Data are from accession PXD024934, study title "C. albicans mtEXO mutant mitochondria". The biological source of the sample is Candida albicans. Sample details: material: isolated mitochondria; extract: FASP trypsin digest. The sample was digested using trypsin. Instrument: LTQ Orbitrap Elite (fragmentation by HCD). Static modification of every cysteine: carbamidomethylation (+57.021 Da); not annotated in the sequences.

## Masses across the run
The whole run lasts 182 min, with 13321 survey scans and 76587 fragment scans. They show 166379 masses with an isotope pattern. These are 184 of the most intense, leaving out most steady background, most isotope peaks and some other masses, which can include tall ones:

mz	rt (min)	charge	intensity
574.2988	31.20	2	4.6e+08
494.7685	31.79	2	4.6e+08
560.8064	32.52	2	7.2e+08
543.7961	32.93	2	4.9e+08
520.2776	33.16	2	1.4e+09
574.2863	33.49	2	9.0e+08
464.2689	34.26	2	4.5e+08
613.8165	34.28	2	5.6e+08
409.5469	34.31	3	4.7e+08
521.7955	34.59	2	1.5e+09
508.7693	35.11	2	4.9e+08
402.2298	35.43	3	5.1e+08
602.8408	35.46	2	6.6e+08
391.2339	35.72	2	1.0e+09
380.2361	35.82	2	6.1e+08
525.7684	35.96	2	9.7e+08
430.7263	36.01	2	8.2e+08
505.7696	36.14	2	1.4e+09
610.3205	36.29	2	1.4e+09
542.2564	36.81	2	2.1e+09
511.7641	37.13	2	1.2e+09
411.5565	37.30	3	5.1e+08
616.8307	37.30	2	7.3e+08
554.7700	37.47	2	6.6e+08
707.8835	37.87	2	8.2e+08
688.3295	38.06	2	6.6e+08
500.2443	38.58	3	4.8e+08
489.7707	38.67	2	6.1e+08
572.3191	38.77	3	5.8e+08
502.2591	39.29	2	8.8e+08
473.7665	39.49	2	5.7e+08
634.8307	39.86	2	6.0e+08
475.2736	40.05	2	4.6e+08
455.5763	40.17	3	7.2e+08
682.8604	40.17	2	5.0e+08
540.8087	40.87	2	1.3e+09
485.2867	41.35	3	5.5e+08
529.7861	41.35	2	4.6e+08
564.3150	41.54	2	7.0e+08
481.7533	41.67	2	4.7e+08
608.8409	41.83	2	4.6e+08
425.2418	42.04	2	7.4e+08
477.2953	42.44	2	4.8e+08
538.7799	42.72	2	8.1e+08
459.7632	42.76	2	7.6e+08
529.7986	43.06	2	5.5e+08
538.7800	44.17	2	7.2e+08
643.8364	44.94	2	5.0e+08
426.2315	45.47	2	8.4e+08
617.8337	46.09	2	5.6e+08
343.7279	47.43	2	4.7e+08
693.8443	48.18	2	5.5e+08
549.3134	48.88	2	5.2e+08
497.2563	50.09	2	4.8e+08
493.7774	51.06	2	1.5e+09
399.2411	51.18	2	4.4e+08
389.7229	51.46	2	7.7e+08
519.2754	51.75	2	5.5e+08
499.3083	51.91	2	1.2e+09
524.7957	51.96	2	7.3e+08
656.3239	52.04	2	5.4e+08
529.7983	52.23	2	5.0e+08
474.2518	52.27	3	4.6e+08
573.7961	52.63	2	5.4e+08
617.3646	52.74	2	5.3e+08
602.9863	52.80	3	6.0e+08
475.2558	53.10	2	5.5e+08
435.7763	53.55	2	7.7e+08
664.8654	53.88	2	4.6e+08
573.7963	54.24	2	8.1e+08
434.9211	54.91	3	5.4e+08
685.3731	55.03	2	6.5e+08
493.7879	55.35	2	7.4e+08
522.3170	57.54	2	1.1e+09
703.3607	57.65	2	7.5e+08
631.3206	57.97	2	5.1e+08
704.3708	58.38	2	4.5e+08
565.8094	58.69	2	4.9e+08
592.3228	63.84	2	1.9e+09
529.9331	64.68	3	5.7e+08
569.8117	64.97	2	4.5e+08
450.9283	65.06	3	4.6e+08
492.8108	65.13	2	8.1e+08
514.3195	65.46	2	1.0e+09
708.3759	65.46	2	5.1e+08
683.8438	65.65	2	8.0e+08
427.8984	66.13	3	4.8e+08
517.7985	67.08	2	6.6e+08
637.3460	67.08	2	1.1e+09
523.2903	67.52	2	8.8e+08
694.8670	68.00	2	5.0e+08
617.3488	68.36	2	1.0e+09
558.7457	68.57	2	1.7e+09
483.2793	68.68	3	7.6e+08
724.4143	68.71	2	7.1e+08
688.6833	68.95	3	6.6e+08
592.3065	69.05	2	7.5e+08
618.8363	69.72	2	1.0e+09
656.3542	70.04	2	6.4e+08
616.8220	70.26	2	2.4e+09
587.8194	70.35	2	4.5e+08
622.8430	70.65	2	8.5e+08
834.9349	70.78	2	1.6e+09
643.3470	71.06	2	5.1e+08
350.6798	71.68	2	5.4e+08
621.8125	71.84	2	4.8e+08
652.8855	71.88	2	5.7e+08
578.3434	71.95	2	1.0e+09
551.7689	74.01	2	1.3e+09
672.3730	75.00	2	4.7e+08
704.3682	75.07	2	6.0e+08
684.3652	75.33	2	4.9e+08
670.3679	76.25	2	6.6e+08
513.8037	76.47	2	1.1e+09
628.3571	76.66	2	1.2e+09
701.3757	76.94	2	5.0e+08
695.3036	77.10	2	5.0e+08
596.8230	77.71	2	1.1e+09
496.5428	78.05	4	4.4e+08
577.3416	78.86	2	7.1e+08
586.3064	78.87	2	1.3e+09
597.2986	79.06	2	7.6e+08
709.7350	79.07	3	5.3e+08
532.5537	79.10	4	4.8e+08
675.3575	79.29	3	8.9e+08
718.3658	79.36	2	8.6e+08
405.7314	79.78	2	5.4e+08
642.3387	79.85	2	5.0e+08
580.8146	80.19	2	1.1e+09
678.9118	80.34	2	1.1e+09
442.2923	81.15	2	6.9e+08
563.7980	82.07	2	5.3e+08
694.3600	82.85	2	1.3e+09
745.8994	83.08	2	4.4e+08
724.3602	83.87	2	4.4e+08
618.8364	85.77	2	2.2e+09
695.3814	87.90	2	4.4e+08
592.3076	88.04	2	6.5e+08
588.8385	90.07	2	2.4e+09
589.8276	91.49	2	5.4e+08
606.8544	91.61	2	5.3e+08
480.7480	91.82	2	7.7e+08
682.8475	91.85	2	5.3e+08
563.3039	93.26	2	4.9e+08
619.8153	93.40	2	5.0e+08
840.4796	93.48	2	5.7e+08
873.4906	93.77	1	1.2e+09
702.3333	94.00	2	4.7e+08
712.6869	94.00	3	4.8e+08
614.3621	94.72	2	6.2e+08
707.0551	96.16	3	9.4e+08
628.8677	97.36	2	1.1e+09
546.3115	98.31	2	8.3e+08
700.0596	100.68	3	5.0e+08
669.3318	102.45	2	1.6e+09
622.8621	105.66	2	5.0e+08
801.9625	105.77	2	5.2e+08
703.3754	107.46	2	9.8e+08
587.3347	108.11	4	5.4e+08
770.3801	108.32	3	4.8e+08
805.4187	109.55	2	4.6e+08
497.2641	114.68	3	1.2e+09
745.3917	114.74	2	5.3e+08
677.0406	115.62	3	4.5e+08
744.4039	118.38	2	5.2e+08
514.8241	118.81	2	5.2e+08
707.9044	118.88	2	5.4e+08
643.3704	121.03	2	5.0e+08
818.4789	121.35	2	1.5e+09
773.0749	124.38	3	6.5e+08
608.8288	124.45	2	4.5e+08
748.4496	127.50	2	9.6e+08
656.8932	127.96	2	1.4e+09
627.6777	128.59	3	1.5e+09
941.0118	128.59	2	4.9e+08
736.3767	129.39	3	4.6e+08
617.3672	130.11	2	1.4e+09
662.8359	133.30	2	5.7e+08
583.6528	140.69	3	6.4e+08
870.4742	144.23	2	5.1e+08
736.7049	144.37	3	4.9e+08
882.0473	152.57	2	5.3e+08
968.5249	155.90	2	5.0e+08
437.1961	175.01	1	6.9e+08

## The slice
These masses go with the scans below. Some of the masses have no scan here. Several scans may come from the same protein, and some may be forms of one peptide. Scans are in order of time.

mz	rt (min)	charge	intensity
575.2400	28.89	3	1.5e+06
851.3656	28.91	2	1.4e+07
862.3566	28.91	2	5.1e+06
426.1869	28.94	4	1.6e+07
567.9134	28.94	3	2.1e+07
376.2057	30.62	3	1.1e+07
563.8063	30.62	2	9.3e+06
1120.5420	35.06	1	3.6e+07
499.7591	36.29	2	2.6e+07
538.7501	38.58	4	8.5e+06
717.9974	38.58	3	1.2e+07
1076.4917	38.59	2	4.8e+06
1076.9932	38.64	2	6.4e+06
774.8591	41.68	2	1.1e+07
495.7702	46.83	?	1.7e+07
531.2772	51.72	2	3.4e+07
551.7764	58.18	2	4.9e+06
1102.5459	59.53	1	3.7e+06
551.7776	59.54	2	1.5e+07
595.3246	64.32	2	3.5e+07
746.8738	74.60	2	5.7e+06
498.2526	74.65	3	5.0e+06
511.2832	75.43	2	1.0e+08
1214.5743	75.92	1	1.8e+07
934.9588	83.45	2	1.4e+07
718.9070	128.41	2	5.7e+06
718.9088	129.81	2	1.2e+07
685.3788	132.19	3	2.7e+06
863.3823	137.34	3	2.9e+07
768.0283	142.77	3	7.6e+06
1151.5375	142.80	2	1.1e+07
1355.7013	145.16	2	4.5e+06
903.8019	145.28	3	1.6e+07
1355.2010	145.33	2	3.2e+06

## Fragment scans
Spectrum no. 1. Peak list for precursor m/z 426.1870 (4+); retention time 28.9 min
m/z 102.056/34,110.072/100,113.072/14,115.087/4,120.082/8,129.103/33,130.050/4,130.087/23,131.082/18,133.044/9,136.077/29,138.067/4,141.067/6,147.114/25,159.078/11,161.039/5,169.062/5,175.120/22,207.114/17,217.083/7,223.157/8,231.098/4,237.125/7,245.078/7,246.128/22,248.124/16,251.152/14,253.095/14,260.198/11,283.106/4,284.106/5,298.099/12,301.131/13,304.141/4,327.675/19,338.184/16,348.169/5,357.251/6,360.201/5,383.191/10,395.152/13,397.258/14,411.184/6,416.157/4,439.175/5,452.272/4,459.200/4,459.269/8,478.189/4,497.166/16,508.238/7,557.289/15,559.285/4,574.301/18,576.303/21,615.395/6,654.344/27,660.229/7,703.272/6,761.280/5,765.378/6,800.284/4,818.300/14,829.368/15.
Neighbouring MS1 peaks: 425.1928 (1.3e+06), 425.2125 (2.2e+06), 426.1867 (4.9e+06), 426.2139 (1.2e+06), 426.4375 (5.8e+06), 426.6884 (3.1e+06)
Ion assignments:
imm(E) 102.06
imm(H) 110.07
y1-H2O 129.10
y1-NH3 130.09
a2 131.08
imm(C(cam)) 133.04
imm(Y) 136.08
b2-H2O 141.07
y1 147.11
b2 159.08
y2 260.20
y5^2+ 327.68
y6-H2O^2+ 383.19
PCH internal 395.15
y3 397.26
CHL internal 411.18
YHD internal 416.16
GTYH internal 459.20
HDED internal 497.17
PCHL internal 508.24
y4 557.29
y5 654.34
y6-H2O 765.38
Shortlist: {"TGTYHDEDEPCHLK": 0.90}
Source protein: Electron transfer flavoprotein-ubiquinone oxidoreductase (CAALFM_C501960CA, A0A1D8PNB3)

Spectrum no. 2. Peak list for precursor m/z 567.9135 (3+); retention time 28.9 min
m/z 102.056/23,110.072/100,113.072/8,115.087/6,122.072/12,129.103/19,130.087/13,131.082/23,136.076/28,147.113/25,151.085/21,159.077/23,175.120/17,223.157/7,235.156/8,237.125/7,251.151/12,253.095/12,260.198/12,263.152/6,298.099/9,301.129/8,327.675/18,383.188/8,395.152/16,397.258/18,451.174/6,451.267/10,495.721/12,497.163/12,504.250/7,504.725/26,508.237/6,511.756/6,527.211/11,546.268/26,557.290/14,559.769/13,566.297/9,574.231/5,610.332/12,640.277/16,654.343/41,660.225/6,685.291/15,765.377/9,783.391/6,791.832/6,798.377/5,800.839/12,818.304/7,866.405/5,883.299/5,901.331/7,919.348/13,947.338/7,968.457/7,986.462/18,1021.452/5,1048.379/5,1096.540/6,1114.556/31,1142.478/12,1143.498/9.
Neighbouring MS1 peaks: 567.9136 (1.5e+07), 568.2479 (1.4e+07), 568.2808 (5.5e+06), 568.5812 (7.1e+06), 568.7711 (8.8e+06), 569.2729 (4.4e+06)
Same neutral mass as scan 1, at another charge and at about the same time. Shared peaks include that scan's b2, y1, y2, y3, y4, y5 and y5^2+.
Ion assignments:
imm(E) 102.06
imm(H) 110.07
y1-H2O 129.10
y1-NH3 130.09
a2 131.08
imm(Y) 136.08
y1 147.11
b2 159.08
HL-CO internal 223.16
HL internal 251.15
HD internal 253.10
y2 260.20
CH internal 298.10
YH internal 301.13
y5^2+ 327.68
y6-H2O^2+ 383.19
PCH internal 395.15
y3 397.26
b8-H2O^2+ 451.17
HDED internal 497.16
PCHL internal 508.24
y4 557.29
y10^2+ 640.28
y5 654.34
y6-H2O 765.38
y6 783.39
y13-H2O^2+ 791.83
y13^2+ 800.84
b8-H2O 901.33
b8 919.35
y9 1142.48
Shortlist: {"TGTYHDEDEPCHLK": 0.99}
Source protein: Electron transfer flavoprotein-ubiquinone oxidoreductase (CAALFM_C501960CA, A0A1D8PNB3)

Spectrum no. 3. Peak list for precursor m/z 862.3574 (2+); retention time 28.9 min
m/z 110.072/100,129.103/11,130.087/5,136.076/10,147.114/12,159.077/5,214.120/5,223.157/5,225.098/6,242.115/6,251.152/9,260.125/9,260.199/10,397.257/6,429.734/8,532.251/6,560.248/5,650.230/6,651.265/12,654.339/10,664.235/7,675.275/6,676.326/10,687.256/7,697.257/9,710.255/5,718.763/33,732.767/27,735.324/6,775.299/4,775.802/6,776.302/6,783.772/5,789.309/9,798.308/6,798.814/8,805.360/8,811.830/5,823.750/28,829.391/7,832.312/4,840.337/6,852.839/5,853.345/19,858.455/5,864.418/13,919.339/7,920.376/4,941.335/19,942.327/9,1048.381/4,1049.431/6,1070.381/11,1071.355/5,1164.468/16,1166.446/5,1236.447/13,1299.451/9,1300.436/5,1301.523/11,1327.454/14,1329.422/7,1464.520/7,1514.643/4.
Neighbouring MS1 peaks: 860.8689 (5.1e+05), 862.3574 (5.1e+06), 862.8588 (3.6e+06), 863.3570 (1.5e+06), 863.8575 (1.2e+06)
Relative to scan 1, this peptide measures about 21.98 Da heavier. Shared peaks include that scan's b2, y1, y2, y3 and y5.
Ion assignments:
imm(H) 110.07
y1-H2O 129.10
y1-NH3 130.09
imm(Y) 136.08
y1 147.11
b2 159.08
HL-CO internal 223.16
b3-H2O 242.12
HL internal 251.15
b3 260.13
y2 260.20
y3 397.26
a5 532.25
b5 560.25
y10^2+ 651.27
y5 654.34
b11^2+ 664.24
b6 675.28
b12^2+ 732.77
b13^2+ 789.31
y6 805.36
y13^2+ 811.83
precursor-H2O^2+ 853.35
b8 919.34
y7 920.38
y8 1049.43
b9 1070.38
y9 1164.47
a11 1299.45
y10 1301.52
b11 1327.45
b12 1464.52
Shortlist: {"TGTYHDEDEPCHLK, carrying a sodium ion in place of a proton (+21.982 Da) at an undetermined site": 0.90}
Source protein: Electron transfer flavoprotein-ubiquinone oxidoreductase (CAALFM_C501960CA, A0A1D8PNB3)

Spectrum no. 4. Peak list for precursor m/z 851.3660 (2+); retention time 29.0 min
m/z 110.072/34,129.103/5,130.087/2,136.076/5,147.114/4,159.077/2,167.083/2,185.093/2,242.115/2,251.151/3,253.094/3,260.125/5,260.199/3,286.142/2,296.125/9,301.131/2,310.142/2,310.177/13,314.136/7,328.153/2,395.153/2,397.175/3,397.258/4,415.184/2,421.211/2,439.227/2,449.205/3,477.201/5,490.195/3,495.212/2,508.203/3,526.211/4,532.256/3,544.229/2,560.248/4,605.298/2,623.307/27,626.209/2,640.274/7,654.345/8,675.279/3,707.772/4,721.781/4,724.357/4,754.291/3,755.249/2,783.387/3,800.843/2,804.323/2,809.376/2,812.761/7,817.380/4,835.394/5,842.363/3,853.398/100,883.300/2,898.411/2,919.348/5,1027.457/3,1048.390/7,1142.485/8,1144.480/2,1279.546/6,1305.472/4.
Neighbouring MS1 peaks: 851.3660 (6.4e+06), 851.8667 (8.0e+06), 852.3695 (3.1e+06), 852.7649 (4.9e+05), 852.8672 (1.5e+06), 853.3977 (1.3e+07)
The same neutral mass as scan 2, at another charge and at about the same time. Recurring here: scan 2's y1, y2, y3, y5, y6, y9, y10^2+ and y13^2+.
Ion assignments:
imm(H) 110.07
y1-H2O 129.10
y1-NH3 130.09
imm(Y) 136.08
y1 147.11
b2 159.08
b3-H2O 242.12
b3 260.13
y2 260.20
PCH internal 395.15
y3 397.26
a5 532.26
b5 560.25
y10^2+ 640.27
y5 654.35
b6 675.28
y6 783.39
y13^2+ 800.84
b7 804.32
precursor-H2O^2+ 842.36
y7 898.41
b8 919.35
y8 1027.46
b9 1048.39
y9 1142.49
y10 1279.55
b11 1305.47
Shortlist: {"TGTYHDEDEPCHLK": 0.99}
Source protein: Electron transfer flavoprotein-ubiquinone oxidoreductase (CAALFM_C501960CA, A0A1D8PNB3)

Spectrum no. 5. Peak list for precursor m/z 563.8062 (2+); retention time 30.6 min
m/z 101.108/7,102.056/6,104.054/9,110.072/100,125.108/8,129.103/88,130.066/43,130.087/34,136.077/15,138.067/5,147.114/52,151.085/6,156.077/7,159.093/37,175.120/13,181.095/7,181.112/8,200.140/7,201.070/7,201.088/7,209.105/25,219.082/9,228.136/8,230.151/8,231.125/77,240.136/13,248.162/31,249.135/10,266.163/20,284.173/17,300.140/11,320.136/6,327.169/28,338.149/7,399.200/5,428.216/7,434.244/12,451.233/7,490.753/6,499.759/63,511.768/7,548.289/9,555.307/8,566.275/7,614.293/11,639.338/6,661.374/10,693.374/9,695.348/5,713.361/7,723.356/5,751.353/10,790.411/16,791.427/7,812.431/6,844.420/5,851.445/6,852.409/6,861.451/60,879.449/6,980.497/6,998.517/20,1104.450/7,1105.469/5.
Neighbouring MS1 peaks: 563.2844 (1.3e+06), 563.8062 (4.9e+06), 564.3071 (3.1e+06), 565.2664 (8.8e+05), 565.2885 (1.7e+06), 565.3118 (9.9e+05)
Ion assignments:
a1 101.11
imm(E) 102.06
imm(H) 110.07
y1-H2O 129.10
y1-NH3 130.09
y1 147.11
imm(W) 159.09
LN-CO internal 200.14
AE internal 201.09
HA internal 209.11
LN internal 228.14
y2-H2O 230.15
y2 248.16
b2-NH3 249.14
b2 266.16
HAE-H2O internal 320.14
HAE internal 338.15
AELN internal 428.22
y3 434.24
HAEL internal 451.23
b8^2+ 490.75
y8^2+ 499.76
y4 548.29
y5 661.37
b6 693.37
y6 790.41
y7-NH3 844.42
y7 861.45
b7 879.45
b8 980.50
y8 998.52
Shortlist: {"KHAELNWTK": 0.99}
Source protein: Electron transfer flavoprotein-ubiquinone oxidoreductase (CAALFM_C501960CA, A0A1D8PNB3)

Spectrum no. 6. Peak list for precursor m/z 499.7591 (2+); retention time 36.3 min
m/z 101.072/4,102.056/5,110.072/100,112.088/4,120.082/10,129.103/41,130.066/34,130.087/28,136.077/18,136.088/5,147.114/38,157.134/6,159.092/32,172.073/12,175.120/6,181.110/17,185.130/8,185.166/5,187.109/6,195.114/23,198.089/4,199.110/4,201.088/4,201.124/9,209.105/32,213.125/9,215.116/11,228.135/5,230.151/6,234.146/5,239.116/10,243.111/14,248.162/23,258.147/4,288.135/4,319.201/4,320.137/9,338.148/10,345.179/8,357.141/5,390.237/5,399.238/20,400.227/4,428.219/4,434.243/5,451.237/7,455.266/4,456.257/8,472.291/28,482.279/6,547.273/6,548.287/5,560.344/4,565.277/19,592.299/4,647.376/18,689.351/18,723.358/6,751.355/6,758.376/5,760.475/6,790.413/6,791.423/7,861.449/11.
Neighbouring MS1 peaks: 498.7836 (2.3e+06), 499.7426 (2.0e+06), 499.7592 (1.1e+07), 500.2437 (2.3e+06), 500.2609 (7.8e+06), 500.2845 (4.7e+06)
Relative to scan 5, the neutral mass is about 128.09 Da lighter. The peaks in common include that scan's y1, y2, y3, y4, y6 and y7. Moved by the same mass: that scan's b6 to 565.28 (b5 here), b7 to 751.36 (b6 here).
Ion assignments:
imm(E) 102.06
imm(H) 110.07
y1-H2O 129.10
y1-NH3 130.09
y1 147.11
imm(W) 159.09
a2 181.11
AE internal 201.09
b2 209.11
LN internal 228.14
y2-H2O 230.15
y2 248.16
WT internal 288.14
b3-H2O 320.14
b3 338.15
AELN internal 428.22
y3 434.24
b4 451.24
y4 548.29
b5 565.28
a6 723.36
b6 751.36
y6 790.41
y7 861.45
Shortlist: {"HAELNWTK": 0.99}
Source protein: Electron transfer flavoprotein-ubiquinone oxidoreductase (CAALFM_C501960CA, A0A1D8PNB3)

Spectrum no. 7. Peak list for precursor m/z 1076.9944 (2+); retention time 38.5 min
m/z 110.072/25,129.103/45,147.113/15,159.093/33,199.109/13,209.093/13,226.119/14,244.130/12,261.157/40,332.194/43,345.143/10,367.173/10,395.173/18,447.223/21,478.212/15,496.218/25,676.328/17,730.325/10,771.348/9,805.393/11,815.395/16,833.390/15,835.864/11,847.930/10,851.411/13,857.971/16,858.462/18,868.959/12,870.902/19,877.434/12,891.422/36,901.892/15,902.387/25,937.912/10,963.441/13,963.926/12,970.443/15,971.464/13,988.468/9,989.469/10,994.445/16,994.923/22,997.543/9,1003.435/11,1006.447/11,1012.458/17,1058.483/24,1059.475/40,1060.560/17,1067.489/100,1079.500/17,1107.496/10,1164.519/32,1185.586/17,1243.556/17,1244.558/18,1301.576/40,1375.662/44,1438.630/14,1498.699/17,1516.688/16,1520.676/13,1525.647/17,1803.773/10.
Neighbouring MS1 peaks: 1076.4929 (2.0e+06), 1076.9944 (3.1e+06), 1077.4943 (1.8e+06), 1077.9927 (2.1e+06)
Ion assignments:
imm(H) 110.07
y1-H2O 129.10
y1 147.11
imm(W) 159.09
a2 199.11
b2-H2O 209.09
y2-NH3 244.13
y2 261.16
y3 332.19
TQD internal 345.14
b3-H2O 395.17
y4 447.22
b4-H2O 496.22
y6 676.33
b7-H2O 833.39
b7 851.41
y9 891.42
b17-H2O^2+ 901.89
b17-NH3^2+ 902.39
b18-NH3^2+ 937.91
y18^2+ 963.44
b8 988.47
b8 iso1 989.47
b19-NH3^2+ 994.92
b19^2+ 1003.44
y10 1006.45
precursor-H2O^2+ 1067.49
y11 1107.50
y12 1164.52
b11-H2O 1243.56
b11-H2O iso1 1244.56
y13 1301.58
y14 1438.63
b17-NH3 1803.77
Shortlist: {"EPWTLSHHGTDSGATQDANK with an M+1 precursor": 0.99}
Source protein: Electron transfer flavoprotein-ubiquinone oxidoreductase (CAALFM_C501960CA, A0A1D8PNB3)

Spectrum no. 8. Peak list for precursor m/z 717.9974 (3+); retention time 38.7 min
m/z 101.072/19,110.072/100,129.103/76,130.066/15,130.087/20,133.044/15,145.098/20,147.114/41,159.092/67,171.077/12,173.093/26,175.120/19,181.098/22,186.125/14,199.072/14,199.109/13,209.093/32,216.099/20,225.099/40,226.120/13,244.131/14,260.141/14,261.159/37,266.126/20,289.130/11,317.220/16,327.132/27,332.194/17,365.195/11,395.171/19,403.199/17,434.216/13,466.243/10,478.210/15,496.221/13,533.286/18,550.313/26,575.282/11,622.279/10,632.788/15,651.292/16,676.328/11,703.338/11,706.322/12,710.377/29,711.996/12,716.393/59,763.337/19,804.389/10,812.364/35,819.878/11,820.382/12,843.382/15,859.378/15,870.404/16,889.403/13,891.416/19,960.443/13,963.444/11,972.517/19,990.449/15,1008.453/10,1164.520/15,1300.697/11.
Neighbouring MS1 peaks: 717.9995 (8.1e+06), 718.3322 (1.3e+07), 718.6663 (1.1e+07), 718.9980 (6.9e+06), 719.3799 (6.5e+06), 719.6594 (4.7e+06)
Ion assignments:
imm(Q) 101.07
imm(H) 110.07
y1-H2O 129.10
y1-NH3 130.09
y1 147.11
imm(W) 159.09
a2 199.11
b2-H2O 209.09
SGA internal 216.10
y2-NH3 244.13
y2 261.16
y3 332.19
b3-H2O 395.17
b4-H2O 496.22
y5 575.28
b11-H2O^2+ 622.28
y13^2+ 651.29
y6 676.33
precursor-H2O^3+ 712.00
y15^2+ 763.34
y8 804.39
y16^2+ 819.88
y16^2+ iso1 820.38
y17^2+ 870.40
y9 891.42
y18^2+ 963.44
y12 1164.52
Shortlist: {"EPWTLSHHGTDSGATQDANK": 0.99}
Source protein: Electron transfer flavoprotein-ubiquinone oxidoreductase (CAALFM_C501960CA, A0A1D8PNB3)

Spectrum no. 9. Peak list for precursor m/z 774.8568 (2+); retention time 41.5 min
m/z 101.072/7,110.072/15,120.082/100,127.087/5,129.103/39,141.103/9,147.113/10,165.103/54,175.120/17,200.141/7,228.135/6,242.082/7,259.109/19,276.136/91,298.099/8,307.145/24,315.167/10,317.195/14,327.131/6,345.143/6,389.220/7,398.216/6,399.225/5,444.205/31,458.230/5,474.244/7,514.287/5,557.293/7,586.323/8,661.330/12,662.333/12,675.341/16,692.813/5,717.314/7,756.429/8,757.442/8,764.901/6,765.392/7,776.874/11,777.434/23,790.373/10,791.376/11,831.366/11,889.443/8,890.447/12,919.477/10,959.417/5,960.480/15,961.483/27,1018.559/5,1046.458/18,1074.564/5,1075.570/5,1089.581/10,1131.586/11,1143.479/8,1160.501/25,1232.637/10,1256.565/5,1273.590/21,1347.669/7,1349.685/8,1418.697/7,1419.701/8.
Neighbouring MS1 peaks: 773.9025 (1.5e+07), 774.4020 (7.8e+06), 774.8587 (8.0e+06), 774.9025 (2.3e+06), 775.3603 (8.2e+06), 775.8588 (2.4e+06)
Ion assignments:
imm(Q) 101.07
imm(H) 110.07
imm(F) 120.08
y1-H2O 129.10
y1 147.11
IN-CO internal 200.14
IN internal 228.14
b2-NH3 259.11
b2 276.14
HC internal 298.10
y2 307.15
INS internal 315.17
b3 389.22
y3 444.21
y4 557.29
y11-NH3^2+ 692.81
y6 831.37
y7 959.42
y8 1046.46
y9-NH3 1143.48
y9 1160.50
y10-NH3 1256.57
y10 1273.59
Shortlist: {"FQINSQNCIHCK": 0.99}
Source protein: Electron transfer flavoprotein-ubiquinone oxidoreductase (CAALFM_C501960CA, A0A1D8PNB3)

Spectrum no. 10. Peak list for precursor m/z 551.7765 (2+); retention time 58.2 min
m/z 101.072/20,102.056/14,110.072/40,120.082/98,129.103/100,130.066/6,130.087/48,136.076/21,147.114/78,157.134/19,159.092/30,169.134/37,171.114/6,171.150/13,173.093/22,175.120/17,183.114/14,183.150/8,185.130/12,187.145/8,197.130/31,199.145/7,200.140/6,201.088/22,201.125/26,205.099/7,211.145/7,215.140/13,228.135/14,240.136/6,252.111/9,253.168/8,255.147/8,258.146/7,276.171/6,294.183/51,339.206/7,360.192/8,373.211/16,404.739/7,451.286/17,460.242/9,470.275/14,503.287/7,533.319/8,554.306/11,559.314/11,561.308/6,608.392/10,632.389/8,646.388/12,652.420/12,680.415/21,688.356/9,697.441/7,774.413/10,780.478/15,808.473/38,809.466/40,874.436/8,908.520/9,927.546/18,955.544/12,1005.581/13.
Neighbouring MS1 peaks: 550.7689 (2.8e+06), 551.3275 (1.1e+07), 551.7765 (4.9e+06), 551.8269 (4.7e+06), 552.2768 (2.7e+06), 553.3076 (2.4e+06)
Ion assignments:
a1 102.06
y1-H2O 129.10
y1-NH3 130.09
y1 147.11
imm(W) 159.09
a2 201.13
y2-H2O 258.15
y3 373.21
y4 460.24
y5 559.31
y6 688.36
y7 874.44
Shortlist: {"EVWEVSPEK": 0.99}
Source protein: Electron transfer flavoprotein-ubiquinone oxidoreductase (CAALFM_C501960CA, A0A1D8PNB3)

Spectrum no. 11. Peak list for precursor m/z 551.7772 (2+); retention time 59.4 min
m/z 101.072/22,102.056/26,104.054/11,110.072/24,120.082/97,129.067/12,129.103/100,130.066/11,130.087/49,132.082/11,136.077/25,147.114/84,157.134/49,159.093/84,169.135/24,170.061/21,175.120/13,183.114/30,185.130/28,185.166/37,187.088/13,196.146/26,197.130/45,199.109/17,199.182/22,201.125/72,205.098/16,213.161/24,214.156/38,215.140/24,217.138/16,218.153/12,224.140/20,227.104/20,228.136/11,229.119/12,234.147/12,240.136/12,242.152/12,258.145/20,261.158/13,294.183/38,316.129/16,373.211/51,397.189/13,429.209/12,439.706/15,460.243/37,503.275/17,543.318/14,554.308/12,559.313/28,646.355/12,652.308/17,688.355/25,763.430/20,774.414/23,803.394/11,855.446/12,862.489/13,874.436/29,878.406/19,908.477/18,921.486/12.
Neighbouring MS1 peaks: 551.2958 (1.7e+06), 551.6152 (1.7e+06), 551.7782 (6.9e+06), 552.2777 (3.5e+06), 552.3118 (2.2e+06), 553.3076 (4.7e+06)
Same precursor as scan 10. Shared peaks include that scan's y1, y3, y4, y5, y6 and y7.
Ion assignments:
a1 102.06
y1-H2O 129.10
y1-NH3 130.09
y1 147.11
imm(W) 159.09
a2 201.13
b2 229.12
y2-H2O 258.15
y3 373.21
b3-H2O 397.19
y7-NH3^2+ 429.21
y4 460.24
y5 559.31
y6 688.36
y7 874.44
Shortlist: {"EVWEVSPEK": 0.99}
Source protein: Electron transfer flavoprotein-ubiquinone oxidoreductase (CAALFM_C501960CA, A0A1D8PNB3)

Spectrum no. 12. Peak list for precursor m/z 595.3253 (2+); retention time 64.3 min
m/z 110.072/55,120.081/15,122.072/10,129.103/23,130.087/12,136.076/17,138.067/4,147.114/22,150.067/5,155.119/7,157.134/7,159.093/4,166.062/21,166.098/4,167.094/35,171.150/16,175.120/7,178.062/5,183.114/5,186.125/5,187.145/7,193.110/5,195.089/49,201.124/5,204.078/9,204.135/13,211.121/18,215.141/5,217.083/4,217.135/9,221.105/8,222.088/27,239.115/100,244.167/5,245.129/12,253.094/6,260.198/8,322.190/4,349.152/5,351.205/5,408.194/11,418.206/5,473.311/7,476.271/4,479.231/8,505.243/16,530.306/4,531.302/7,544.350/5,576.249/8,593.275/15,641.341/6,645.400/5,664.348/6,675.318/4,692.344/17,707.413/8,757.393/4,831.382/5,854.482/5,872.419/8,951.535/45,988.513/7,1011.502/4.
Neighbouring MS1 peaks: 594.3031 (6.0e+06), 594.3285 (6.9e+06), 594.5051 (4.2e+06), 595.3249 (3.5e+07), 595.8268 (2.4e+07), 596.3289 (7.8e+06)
Ion assignments:
imm(H) 110.07
imm(F) 120.08
y1-H2O 129.10
y1-NH3 130.09
imm(Y) 136.08
y1 147.11
a2 211.12
PF-CO internal 217.14
b2-H2O 221.11
b2 239.12
PF internal 245.13
y2 260.20
YAN internal 349.15
PFY internal 408.19
y4 473.31
y8^2+ 476.27
PFYA internal 479.23
y5 544.35
PFYAN internal 593.28
PFYANV internal 692.34
y6 707.41
b7 831.38
y7 854.48
y8 951.54
Shortlist: {"THPFYANVLK": 0.99}
Source protein: Electron transfer flavoprotein-ubiquinone oxidoreductase (CAALFM_C501960CA, A0A1D8PNB3)

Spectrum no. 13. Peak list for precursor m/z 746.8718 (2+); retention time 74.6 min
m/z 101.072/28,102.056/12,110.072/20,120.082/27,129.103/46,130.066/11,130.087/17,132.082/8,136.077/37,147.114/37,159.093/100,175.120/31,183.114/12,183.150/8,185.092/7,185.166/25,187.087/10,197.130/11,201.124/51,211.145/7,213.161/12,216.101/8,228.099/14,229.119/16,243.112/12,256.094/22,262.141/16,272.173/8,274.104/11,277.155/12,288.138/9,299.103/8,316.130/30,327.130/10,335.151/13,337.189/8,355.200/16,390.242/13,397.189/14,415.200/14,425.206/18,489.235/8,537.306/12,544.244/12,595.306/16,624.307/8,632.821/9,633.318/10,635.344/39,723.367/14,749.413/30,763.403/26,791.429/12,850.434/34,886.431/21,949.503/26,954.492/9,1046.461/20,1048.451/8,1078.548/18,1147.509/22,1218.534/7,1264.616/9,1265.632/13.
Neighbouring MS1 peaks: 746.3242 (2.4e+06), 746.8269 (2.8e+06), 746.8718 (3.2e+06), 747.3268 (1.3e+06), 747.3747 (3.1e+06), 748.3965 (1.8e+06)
Compared with scan 11, the neutral mass is about 390.19 Da heavier. Recurring here: that scan's b2 and y1. Shifted by that mass: that scan's y3 to 763.40 (y6 here), y4 to 850.43 (y7 here), y5 to 949.50 (y8 here), y6 to 1078.55 (y9 here), y7 to 1264.62 (y10 here).
Ion assignments:
a1 102.06
imm(F) 120.08
y1-H2O 129.10
y1-NH3 130.09
y1 147.11
imm(W) 159.09
a2 201.12
b2 229.12
y2 262.14
PEK-H2O internal 337.19
PEK internal 355.20
b3-H2O 397.19
b3 415.20
y4 537.31
b4 544.24
y10-NH3^2+ 624.31
y10^2+ 632.82
y10^2+ iso1 633.32
y6 763.40
y7 850.43
y8 949.50
y9 1078.55
y10 1264.62
Shortlist: {"EVWEVSPEKFDK": 0.99}
Source protein: Electron transfer flavoprotein-ubiquinone oxidoreductase (CAALFM_C501960CA, A0A1D8PNB3)

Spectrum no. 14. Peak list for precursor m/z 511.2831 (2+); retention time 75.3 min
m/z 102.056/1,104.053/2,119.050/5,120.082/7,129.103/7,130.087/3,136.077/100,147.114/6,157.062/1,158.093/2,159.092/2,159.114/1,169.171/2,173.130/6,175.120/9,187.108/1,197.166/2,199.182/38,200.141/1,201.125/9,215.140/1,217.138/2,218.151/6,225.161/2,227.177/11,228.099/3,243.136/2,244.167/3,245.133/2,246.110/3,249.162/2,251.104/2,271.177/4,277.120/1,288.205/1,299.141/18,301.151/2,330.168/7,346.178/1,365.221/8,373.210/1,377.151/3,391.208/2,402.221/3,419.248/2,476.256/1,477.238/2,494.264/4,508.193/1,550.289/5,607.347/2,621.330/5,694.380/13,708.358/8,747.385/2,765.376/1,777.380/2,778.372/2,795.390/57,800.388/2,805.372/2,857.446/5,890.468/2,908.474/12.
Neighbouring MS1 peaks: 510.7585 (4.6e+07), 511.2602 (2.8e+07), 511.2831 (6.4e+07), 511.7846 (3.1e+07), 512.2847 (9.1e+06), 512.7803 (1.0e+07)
Ion assignments: -
Shortlist: no confident match
Some peaks fit a peptide that may have been co-isolated: YYSLEFAK, 2+, precursor 510.76. Ions: y1 147.11, y2 218.15, y3 365.22, y4 494.26, y5 607.35, y6 694.38, y7 857.45

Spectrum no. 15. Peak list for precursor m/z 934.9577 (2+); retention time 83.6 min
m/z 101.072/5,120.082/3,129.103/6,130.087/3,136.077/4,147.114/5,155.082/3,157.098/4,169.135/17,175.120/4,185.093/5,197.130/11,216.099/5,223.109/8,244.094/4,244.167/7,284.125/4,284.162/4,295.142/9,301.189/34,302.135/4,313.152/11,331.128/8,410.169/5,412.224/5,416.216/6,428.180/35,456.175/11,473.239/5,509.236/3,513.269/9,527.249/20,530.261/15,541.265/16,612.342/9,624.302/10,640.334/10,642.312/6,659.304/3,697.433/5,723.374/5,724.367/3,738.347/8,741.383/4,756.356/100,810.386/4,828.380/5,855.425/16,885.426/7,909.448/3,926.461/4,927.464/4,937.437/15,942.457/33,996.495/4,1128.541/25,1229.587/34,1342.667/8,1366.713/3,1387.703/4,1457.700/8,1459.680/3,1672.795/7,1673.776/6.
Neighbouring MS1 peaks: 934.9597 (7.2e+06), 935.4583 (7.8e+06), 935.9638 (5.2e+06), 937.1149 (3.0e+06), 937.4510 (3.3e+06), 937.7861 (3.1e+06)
Ion assignments:
imm(Q) 101.07
y1-H2O 129.10
y1-NH3 130.09
y1 147.11
GP internal 155.08
PS-CO internal 157.10
a2 169.14
PS internal 185.09
b2 197.13
SQ internal 216.10
QD internal 244.09
y2 244.17
PEG internal 284.13
b3 284.16
PSQ-H2O internal 295.14
y3 301.19
PSQ internal 313.15
SQD internal 331.13
b4 412.22
y4 416.22
PSQD internal 428.18
PEGGD internal 456.18
y5 473.24
b5-H2O 509.24
b5 527.25
y6 530.26
PSQDI internal 541.27
a6 612.34
b6 640.33
PSQDIT internal 642.31
y7 659.30
b7-H2O 723.37
y8-H2O 738.35
b7 741.38
y8 756.36
y16-NH3^2+ 828.38
y9 855.43
y17^2+ 885.43
b8-H2O 909.45
b8 927.46
y10 942.46
y11 1128.54
y12 1229.59
y13 1342.67
y14 1457.70
y16 1672.80
Shortlist: {"VPSQDITWSVPEGGDGPK": 0.99}
Source protein: Electron transfer flavoprotein-ubiquinone oxidoreductase (CAALFM_C501960CA, A0A1D8PNB3)

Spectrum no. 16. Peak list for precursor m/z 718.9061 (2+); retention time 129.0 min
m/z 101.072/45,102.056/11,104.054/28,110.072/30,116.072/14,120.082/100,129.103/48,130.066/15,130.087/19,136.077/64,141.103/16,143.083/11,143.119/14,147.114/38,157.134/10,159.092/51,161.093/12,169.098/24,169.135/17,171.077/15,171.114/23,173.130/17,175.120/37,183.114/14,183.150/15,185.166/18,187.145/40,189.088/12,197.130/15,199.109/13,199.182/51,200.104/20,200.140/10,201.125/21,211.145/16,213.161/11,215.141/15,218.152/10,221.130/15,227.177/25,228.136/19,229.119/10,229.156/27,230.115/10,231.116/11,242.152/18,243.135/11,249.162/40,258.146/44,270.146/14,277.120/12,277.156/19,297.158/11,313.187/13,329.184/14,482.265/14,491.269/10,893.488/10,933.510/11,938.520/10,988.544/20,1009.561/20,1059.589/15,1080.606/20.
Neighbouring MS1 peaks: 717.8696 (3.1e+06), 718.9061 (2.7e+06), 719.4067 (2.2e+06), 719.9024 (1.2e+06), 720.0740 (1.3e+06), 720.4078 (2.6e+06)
Ion assignments:
imm(E) 102.06
imm(F) 120.08
y1-H2O 129.10
y1-NH3 130.09
y1 147.11
VAA internal 242.15
b3 258.15
y2-NH3 277.16
y4 482.27
y8 938.52
y9 1009.56
y10 1080.61
Shortlist: {"SGIVAAETIISTFK": 0.90}
Source protein: Electron transfer flavoprotein-ubiquinone oxidoreductase (CAALFM_C501960CA, A0A1D8PNB3)

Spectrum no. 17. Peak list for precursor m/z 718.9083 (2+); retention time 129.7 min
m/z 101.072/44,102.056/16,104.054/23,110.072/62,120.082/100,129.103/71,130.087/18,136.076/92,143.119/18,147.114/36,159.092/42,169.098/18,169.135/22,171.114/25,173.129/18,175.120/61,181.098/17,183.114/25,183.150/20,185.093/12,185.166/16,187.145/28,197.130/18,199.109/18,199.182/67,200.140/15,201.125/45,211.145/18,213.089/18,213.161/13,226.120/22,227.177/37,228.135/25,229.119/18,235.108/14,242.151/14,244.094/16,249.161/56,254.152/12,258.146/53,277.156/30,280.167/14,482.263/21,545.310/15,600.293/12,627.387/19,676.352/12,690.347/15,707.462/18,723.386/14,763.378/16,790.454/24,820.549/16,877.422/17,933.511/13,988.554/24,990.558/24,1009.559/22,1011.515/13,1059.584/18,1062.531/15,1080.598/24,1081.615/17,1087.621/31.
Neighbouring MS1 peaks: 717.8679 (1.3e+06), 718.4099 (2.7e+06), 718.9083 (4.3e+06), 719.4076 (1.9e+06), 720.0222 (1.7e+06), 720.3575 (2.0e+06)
The same precursor as scan 16. Shared peaks include that scan's b3, y1, y4, y9 and y10.
Ion assignments:
imm(E) 102.06
imm(F) 120.08
y1-H2O 129.10
y1-NH3 130.09
y1 147.11
b3 258.15
y2-NH3 277.16
y4 482.26
y9 1009.56
y10 1080.60
Shortlist: {"SGIVAAETIISTFK": 0.90}
Source protein: Electron transfer flavoprotein-ubiquinone oxidoreductase (CAALFM_C501960CA, A0A1D8PNB3)

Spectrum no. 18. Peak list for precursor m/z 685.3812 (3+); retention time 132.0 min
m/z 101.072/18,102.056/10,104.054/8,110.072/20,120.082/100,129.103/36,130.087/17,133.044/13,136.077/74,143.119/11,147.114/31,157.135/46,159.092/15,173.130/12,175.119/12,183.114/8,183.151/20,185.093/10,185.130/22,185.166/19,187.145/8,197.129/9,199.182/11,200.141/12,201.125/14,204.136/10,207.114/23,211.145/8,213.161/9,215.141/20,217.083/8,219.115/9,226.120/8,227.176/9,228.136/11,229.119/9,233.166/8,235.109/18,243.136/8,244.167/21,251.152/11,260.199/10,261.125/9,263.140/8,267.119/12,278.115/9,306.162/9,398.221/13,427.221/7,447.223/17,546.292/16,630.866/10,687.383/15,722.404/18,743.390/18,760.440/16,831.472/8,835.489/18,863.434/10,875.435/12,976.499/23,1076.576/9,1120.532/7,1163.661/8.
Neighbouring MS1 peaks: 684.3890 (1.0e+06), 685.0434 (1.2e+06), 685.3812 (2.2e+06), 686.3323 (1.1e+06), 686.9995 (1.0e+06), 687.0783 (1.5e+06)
Ion assignments:
imm(H) 110.07
imm(F) 120.08
y1-H2O 129.10
y1-NH3 130.09
imm(C(cam)) 133.04
y1 147.11
GGI internal 228.14
y2 244.17
b2 251.15
b3 398.22
b7 722.40
y7 760.44
y8 831.47
b8 835.49
Shortlist: {"LHFPGGILVGCAAGFVNVPK with an M+1 precursor": 0.90}
Source protein: Electron transfer flavoprotein-ubiquinone oxidoreductase (CAALFM_C501960CA, A0A1D8PNB3)

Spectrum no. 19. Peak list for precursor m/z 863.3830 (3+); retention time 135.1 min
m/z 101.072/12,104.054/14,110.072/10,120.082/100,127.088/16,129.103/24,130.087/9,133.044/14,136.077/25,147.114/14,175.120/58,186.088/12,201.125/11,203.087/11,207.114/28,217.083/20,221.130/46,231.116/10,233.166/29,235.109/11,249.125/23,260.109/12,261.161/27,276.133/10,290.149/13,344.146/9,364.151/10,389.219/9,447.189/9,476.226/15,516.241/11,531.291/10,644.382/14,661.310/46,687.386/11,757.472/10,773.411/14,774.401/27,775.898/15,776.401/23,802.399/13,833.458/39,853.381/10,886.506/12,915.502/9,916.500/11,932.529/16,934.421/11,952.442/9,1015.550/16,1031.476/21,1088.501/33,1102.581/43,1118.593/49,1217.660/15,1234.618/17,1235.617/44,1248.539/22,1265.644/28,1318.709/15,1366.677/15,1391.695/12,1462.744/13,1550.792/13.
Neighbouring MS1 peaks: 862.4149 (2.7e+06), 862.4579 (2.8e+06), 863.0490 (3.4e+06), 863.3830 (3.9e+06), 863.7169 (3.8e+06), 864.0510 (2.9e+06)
Ion assignments: -
Shortlist: none found

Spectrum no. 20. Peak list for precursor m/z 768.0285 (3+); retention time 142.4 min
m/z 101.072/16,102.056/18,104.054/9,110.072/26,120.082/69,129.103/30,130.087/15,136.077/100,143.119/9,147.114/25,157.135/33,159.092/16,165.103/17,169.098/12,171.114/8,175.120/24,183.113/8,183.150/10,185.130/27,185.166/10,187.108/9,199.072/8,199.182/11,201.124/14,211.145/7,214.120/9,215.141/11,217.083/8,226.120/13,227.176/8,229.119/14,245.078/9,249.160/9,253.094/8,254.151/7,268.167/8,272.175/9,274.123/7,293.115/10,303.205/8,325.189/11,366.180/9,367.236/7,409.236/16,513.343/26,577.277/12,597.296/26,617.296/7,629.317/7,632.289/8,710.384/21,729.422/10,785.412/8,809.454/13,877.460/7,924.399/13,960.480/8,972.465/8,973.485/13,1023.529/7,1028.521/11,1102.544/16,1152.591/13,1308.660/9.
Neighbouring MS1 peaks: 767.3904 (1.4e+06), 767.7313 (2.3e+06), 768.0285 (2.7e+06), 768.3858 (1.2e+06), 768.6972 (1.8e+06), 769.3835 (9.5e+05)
Ion assignments:
imm(E) 102.06
imm(F) 120.08
y1-H2O 129.10
y1-NH3 130.09
imm(Y) 136.08
y1 147.11
PAG internal 226.12
PLG internal 268.17
y3 303.21
PAGV internal 325.19
PLGV internal 367.24
y5 513.34
PAGVYE internal 617.30
b6 632.29
y7 729.42
b8 924.40
y9 973.49
y10 1102.54
Shortlist: {"FCPAGVYEYIEDESEPLGVK": 0.90}
Source protein: Electron transfer flavoprotein-ubiquinone oxidoreductase (CAALFM_C501960CA, A0A1D8PNB3)

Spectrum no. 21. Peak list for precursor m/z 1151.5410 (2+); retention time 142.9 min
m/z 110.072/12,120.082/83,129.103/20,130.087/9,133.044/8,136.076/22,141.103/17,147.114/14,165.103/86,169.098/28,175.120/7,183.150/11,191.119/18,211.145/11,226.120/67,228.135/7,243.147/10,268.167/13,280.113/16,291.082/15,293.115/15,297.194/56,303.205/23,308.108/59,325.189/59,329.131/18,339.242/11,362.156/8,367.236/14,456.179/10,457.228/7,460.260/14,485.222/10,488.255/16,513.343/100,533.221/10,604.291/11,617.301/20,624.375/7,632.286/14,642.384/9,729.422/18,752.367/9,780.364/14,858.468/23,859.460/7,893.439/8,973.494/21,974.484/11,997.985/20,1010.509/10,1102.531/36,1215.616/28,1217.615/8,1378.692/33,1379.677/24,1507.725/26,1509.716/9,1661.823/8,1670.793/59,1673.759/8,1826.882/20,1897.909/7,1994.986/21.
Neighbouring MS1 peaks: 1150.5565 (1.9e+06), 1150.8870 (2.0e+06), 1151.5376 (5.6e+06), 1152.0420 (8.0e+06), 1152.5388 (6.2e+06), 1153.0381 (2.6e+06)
The same neutral mass as scan 20, at another charge and at about the same time. The peaks in common include scan 20's b6, y1, y3, y5, y7, y9 and y10.
Ion assignments:
imm(F) 120.08
y1-H2O 129.10
y1-NH3 130.09
imm(C(cam)) 133.04
imm(Y) 136.08
PA-CO internal 141.10
y1 147.11
PA internal 169.10
PL-CO internal 183.15
PL internal 211.15
PAG internal 226.12
AGV internal 228.14
PLG internal 268.17
a2 280.11
YE internal 293.12
y3 303.21
b2 308.11
PAGV internal 325.19
CPA internal 329.13
PLGV internal 367.24
YEY internal 456.18
PAGVY internal 488.26
y5 513.34
b5 533.22
a6 604.29
PAGVYE internal 617.30
y6-H2O 624.38
b6 632.29
y6 642.38
y7 729.42
y8 858.47
y9 973.49
y18^2+ 997.99
y10 1102.53
y11 1215.62
y12 1378.69
y13 1507.73
y14 1670.79
y16 1826.88
y17 1897.91
y18 1994.99
Shortlist: {"FCPAGVYEYIEDESEPLGVK": 0.99}
Source protein: Electron transfer flavoprotein-ubiquinone oxidoreductase (CAALFM_C501960CA, A0A1D8PNB3)

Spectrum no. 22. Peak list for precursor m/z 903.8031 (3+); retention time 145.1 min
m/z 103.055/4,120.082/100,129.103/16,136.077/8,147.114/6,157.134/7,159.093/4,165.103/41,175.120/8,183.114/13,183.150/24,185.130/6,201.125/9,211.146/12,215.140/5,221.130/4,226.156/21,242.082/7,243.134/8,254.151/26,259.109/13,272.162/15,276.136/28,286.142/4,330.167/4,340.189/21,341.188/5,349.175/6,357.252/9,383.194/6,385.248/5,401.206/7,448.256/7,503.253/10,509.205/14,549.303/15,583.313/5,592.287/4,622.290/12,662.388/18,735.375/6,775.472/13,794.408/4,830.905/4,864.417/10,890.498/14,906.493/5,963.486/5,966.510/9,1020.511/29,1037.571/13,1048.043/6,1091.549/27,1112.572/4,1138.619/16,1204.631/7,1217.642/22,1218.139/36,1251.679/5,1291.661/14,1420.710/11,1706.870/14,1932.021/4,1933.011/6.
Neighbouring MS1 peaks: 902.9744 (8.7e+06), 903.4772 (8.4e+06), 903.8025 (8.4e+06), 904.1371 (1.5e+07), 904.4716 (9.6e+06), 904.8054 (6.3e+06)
Ion assignments:
imm(F) 120.08
imm(Y) 136.08
y1 175.12
b2-NH3 259.11
b2 276.14
PIE internal 340.19
y4 448.26
PIEY internal 503.25
y5 549.30
y6 662.39
y7 775.47
y8 890.50
y17^2+ 966.51
y9 1037.57
y18^2+ 1048.04
y19^2+ 1112.57
y10 1138.62
y21^2+ 1217.64
y21^2+ iso1 1218.14
y15 1706.87
y17 1932.02
y17 iso1 1933.01
Shortlist: {"FQPIEYPKPDNELTFDILTSVSR": 0.99}
Source protein: Electron transfer flavoprotein-ubiquinone oxidoreductase (CAALFM_C501960CA, A0A1D8PNB3)

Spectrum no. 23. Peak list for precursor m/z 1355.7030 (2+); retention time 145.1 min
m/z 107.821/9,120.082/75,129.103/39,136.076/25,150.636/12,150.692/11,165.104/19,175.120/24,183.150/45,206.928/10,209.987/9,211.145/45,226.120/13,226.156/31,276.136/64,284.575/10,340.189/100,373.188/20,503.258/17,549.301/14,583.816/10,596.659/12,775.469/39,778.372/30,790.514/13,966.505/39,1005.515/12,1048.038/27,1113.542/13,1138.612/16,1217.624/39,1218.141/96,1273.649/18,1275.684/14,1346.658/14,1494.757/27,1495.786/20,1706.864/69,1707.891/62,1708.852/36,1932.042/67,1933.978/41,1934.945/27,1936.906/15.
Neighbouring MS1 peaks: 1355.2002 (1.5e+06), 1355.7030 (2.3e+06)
Ion assignments:
imm(F) 120.08
imm(Y) 136.08
y1 175.12
PI-CO internal 183.15
PI internal 211.15
QP internal 226.12
PK internal 226.16
b2 276.14
PIE internal 340.19
b3 373.19
y5 549.30
y7 775.47
b6 778.37
y17^2+ 966.51
y18^2+ 1048.04
y10 1138.61
y21^2+ 1217.62
precursor-NH3^2+ 1346.66
y13 1494.76
y15 1706.86
y17 1932.04
b16 1934.95
Shortlist: {"FQPIEYPKPDNELTFDILTSVSR with an M+1 precursor": 0.90}
Source protein: Electron transfer flavoprotein-ubiquinone oxidoreductase (CAALFM_C501960CA, A0A1D8PNB3)

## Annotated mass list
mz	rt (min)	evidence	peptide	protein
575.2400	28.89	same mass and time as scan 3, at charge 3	TGTYHDEDEPCHLK with a sodium ion in place of a proton (+21.982 Da) (unlocalised)	Electron transfer flavoprotein-ubiquinone oxidoreductase (A0A1D8PNB3)
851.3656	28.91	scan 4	TGTYHDEDEPCHLK	Electron transfer flavoprotein-ubiquinone oxidoreductase (A0A1D8PNB3)
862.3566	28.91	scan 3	TGTYHDEDEPCHLK and a sodium ion in place of a proton (+21.982 Da), position not fixed by the fragments	Electron transfer flavoprotein-ubiquinone oxidoreductase (A0A1D8PNB3)
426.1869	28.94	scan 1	TGTYHDEDEPCHLK	Electron transfer flavoprotein-ubiquinone oxidoreductase (A0A1D8PNB3)
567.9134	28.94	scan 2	TGTYHDEDEPCHLK	Electron transfer flavoprotein-ubiquinone oxidoreductase (A0A1D8PNB3)
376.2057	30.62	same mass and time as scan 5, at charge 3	KHAELNWTK	Electron transfer flavoprotein-ubiquinone oxidoreductase (A0A1D8PNB3)
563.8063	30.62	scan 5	KHAELNWTK	Electron transfer flavoprotein-ubiquinone oxidoreductase (A0A1D8PNB3)
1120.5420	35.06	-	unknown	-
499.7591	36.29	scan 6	HAELNWTK	Electron transfer flavoprotein-ubiquinone oxidoreductase (A0A1D8PNB3)
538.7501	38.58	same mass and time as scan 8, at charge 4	EPWTLSHHGTDSGATQDANK	Electron transfer flavoprotein-ubiquinone oxidoreductase (A0A1D8PNB3)
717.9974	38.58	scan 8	EPWTLSHHGTDSGATQDANK	Electron transfer flavoprotein-ubiquinone oxidoreductase (A0A1D8PNB3)
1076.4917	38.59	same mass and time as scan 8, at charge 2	EPWTLSHHGTDSGATQDANK	Electron transfer flavoprotein-ubiquinone oxidoreductase (A0A1D8PNB3)
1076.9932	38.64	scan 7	EPWTLSHHGTDSGATQDANK with an M+1 precursor	Electron transfer flavoprotein-ubiquinone oxidoreductase (A0A1D8PNB3)
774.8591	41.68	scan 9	FQINSQNCIHCK	Electron transfer flavoprotein-ubiquinone oxidoreductase (A0A1D8PNB3)
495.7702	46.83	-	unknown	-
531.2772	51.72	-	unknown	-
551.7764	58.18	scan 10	EVWEVSPEK	Electron transfer flavoprotein-ubiquinone oxidoreductase (A0A1D8PNB3)
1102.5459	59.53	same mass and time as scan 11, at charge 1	EVWEVSPEK	Electron transfer flavoprotein-ubiquinone oxidoreductase (A0A1D8PNB3)
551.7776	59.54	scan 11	EVWEVSPEK	Electron transfer flavoprotein-ubiquinone oxidoreductase (A0A1D8PNB3)
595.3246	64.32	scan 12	THPFYANVLK	Electron transfer flavoprotein-ubiquinone oxidoreductase (A0A1D8PNB3)
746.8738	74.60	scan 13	EVWEVSPEKFDK	Electron transfer flavoprotein-ubiquinone oxidoreductase (A0A1D8PNB3)
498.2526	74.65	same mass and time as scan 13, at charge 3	EVWEVSPEKFDK	Electron transfer flavoprotein-ubiquinone oxidoreductase (A0A1D8PNB3)
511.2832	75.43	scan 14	unknown	-
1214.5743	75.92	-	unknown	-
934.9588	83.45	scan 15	VPSQDITWSVPEGGDGPK	Electron transfer flavoprotein-ubiquinone oxidoreductase (A0A1D8PNB3)
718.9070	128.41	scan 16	SGIVAAETIISTFK	Electron transfer flavoprotein-ubiquinone oxidoreductase (A0A1D8PNB3)
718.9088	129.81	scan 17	SGIVAAETIISTFK	Electron transfer flavoprotein-ubiquinone oxidoreductase (A0A1D8PNB3)
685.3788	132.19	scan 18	LHFPGGILVGCAAGFVNVPK with an M+1 precursor	Electron transfer flavoprotein-ubiquinone oxidoreductase (A0A1D8PNB3)
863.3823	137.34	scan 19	unknown	-
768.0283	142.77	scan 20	FCPAGVYEYIEDESEPLGVK	Electron transfer flavoprotein-ubiquinone oxidoreductase (A0A1D8PNB3)
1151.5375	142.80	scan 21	FCPAGVYEYIEDESEPLGVK	Electron transfer flavoprotein-ubiquinone oxidoreductase (A0A1D8PNB3)
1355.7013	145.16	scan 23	FQPIEYPKPDNELTFDILTSVSR with an M+1 precursor	Electron transfer flavoprotein-ubiquinone oxidoreductase (A0A1D8PNB3)
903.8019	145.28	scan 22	FQPIEYPKPDNELTFDILTSVSR	Electron transfer flavoprotein-ubiquinone oxidoreductase (A0A1D8PNB3)
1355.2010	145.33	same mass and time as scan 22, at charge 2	FQPIEYPKPDNELTFDILTSVSR	Electron transfer flavoprotein-ubiquinone oxidoreductase (A0A1D8PNB3)

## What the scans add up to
- Scans 1, 2, 3, 4, 5, 6, 7, 8, 9, 10, 11, 12, 13, 15, 16, 17, 18, 20, 21, 22 and 23: 13 peptides of Electron transfer flavoprotein-ubiquinone oxidoreductase (CAALFM_C501960CA, A0A1D8PNB3). These scans cover residues 278-289, 344-353, 376-395, 405-418, 489-545, 553-561, 569-600 and 606-623 of its 627 residues.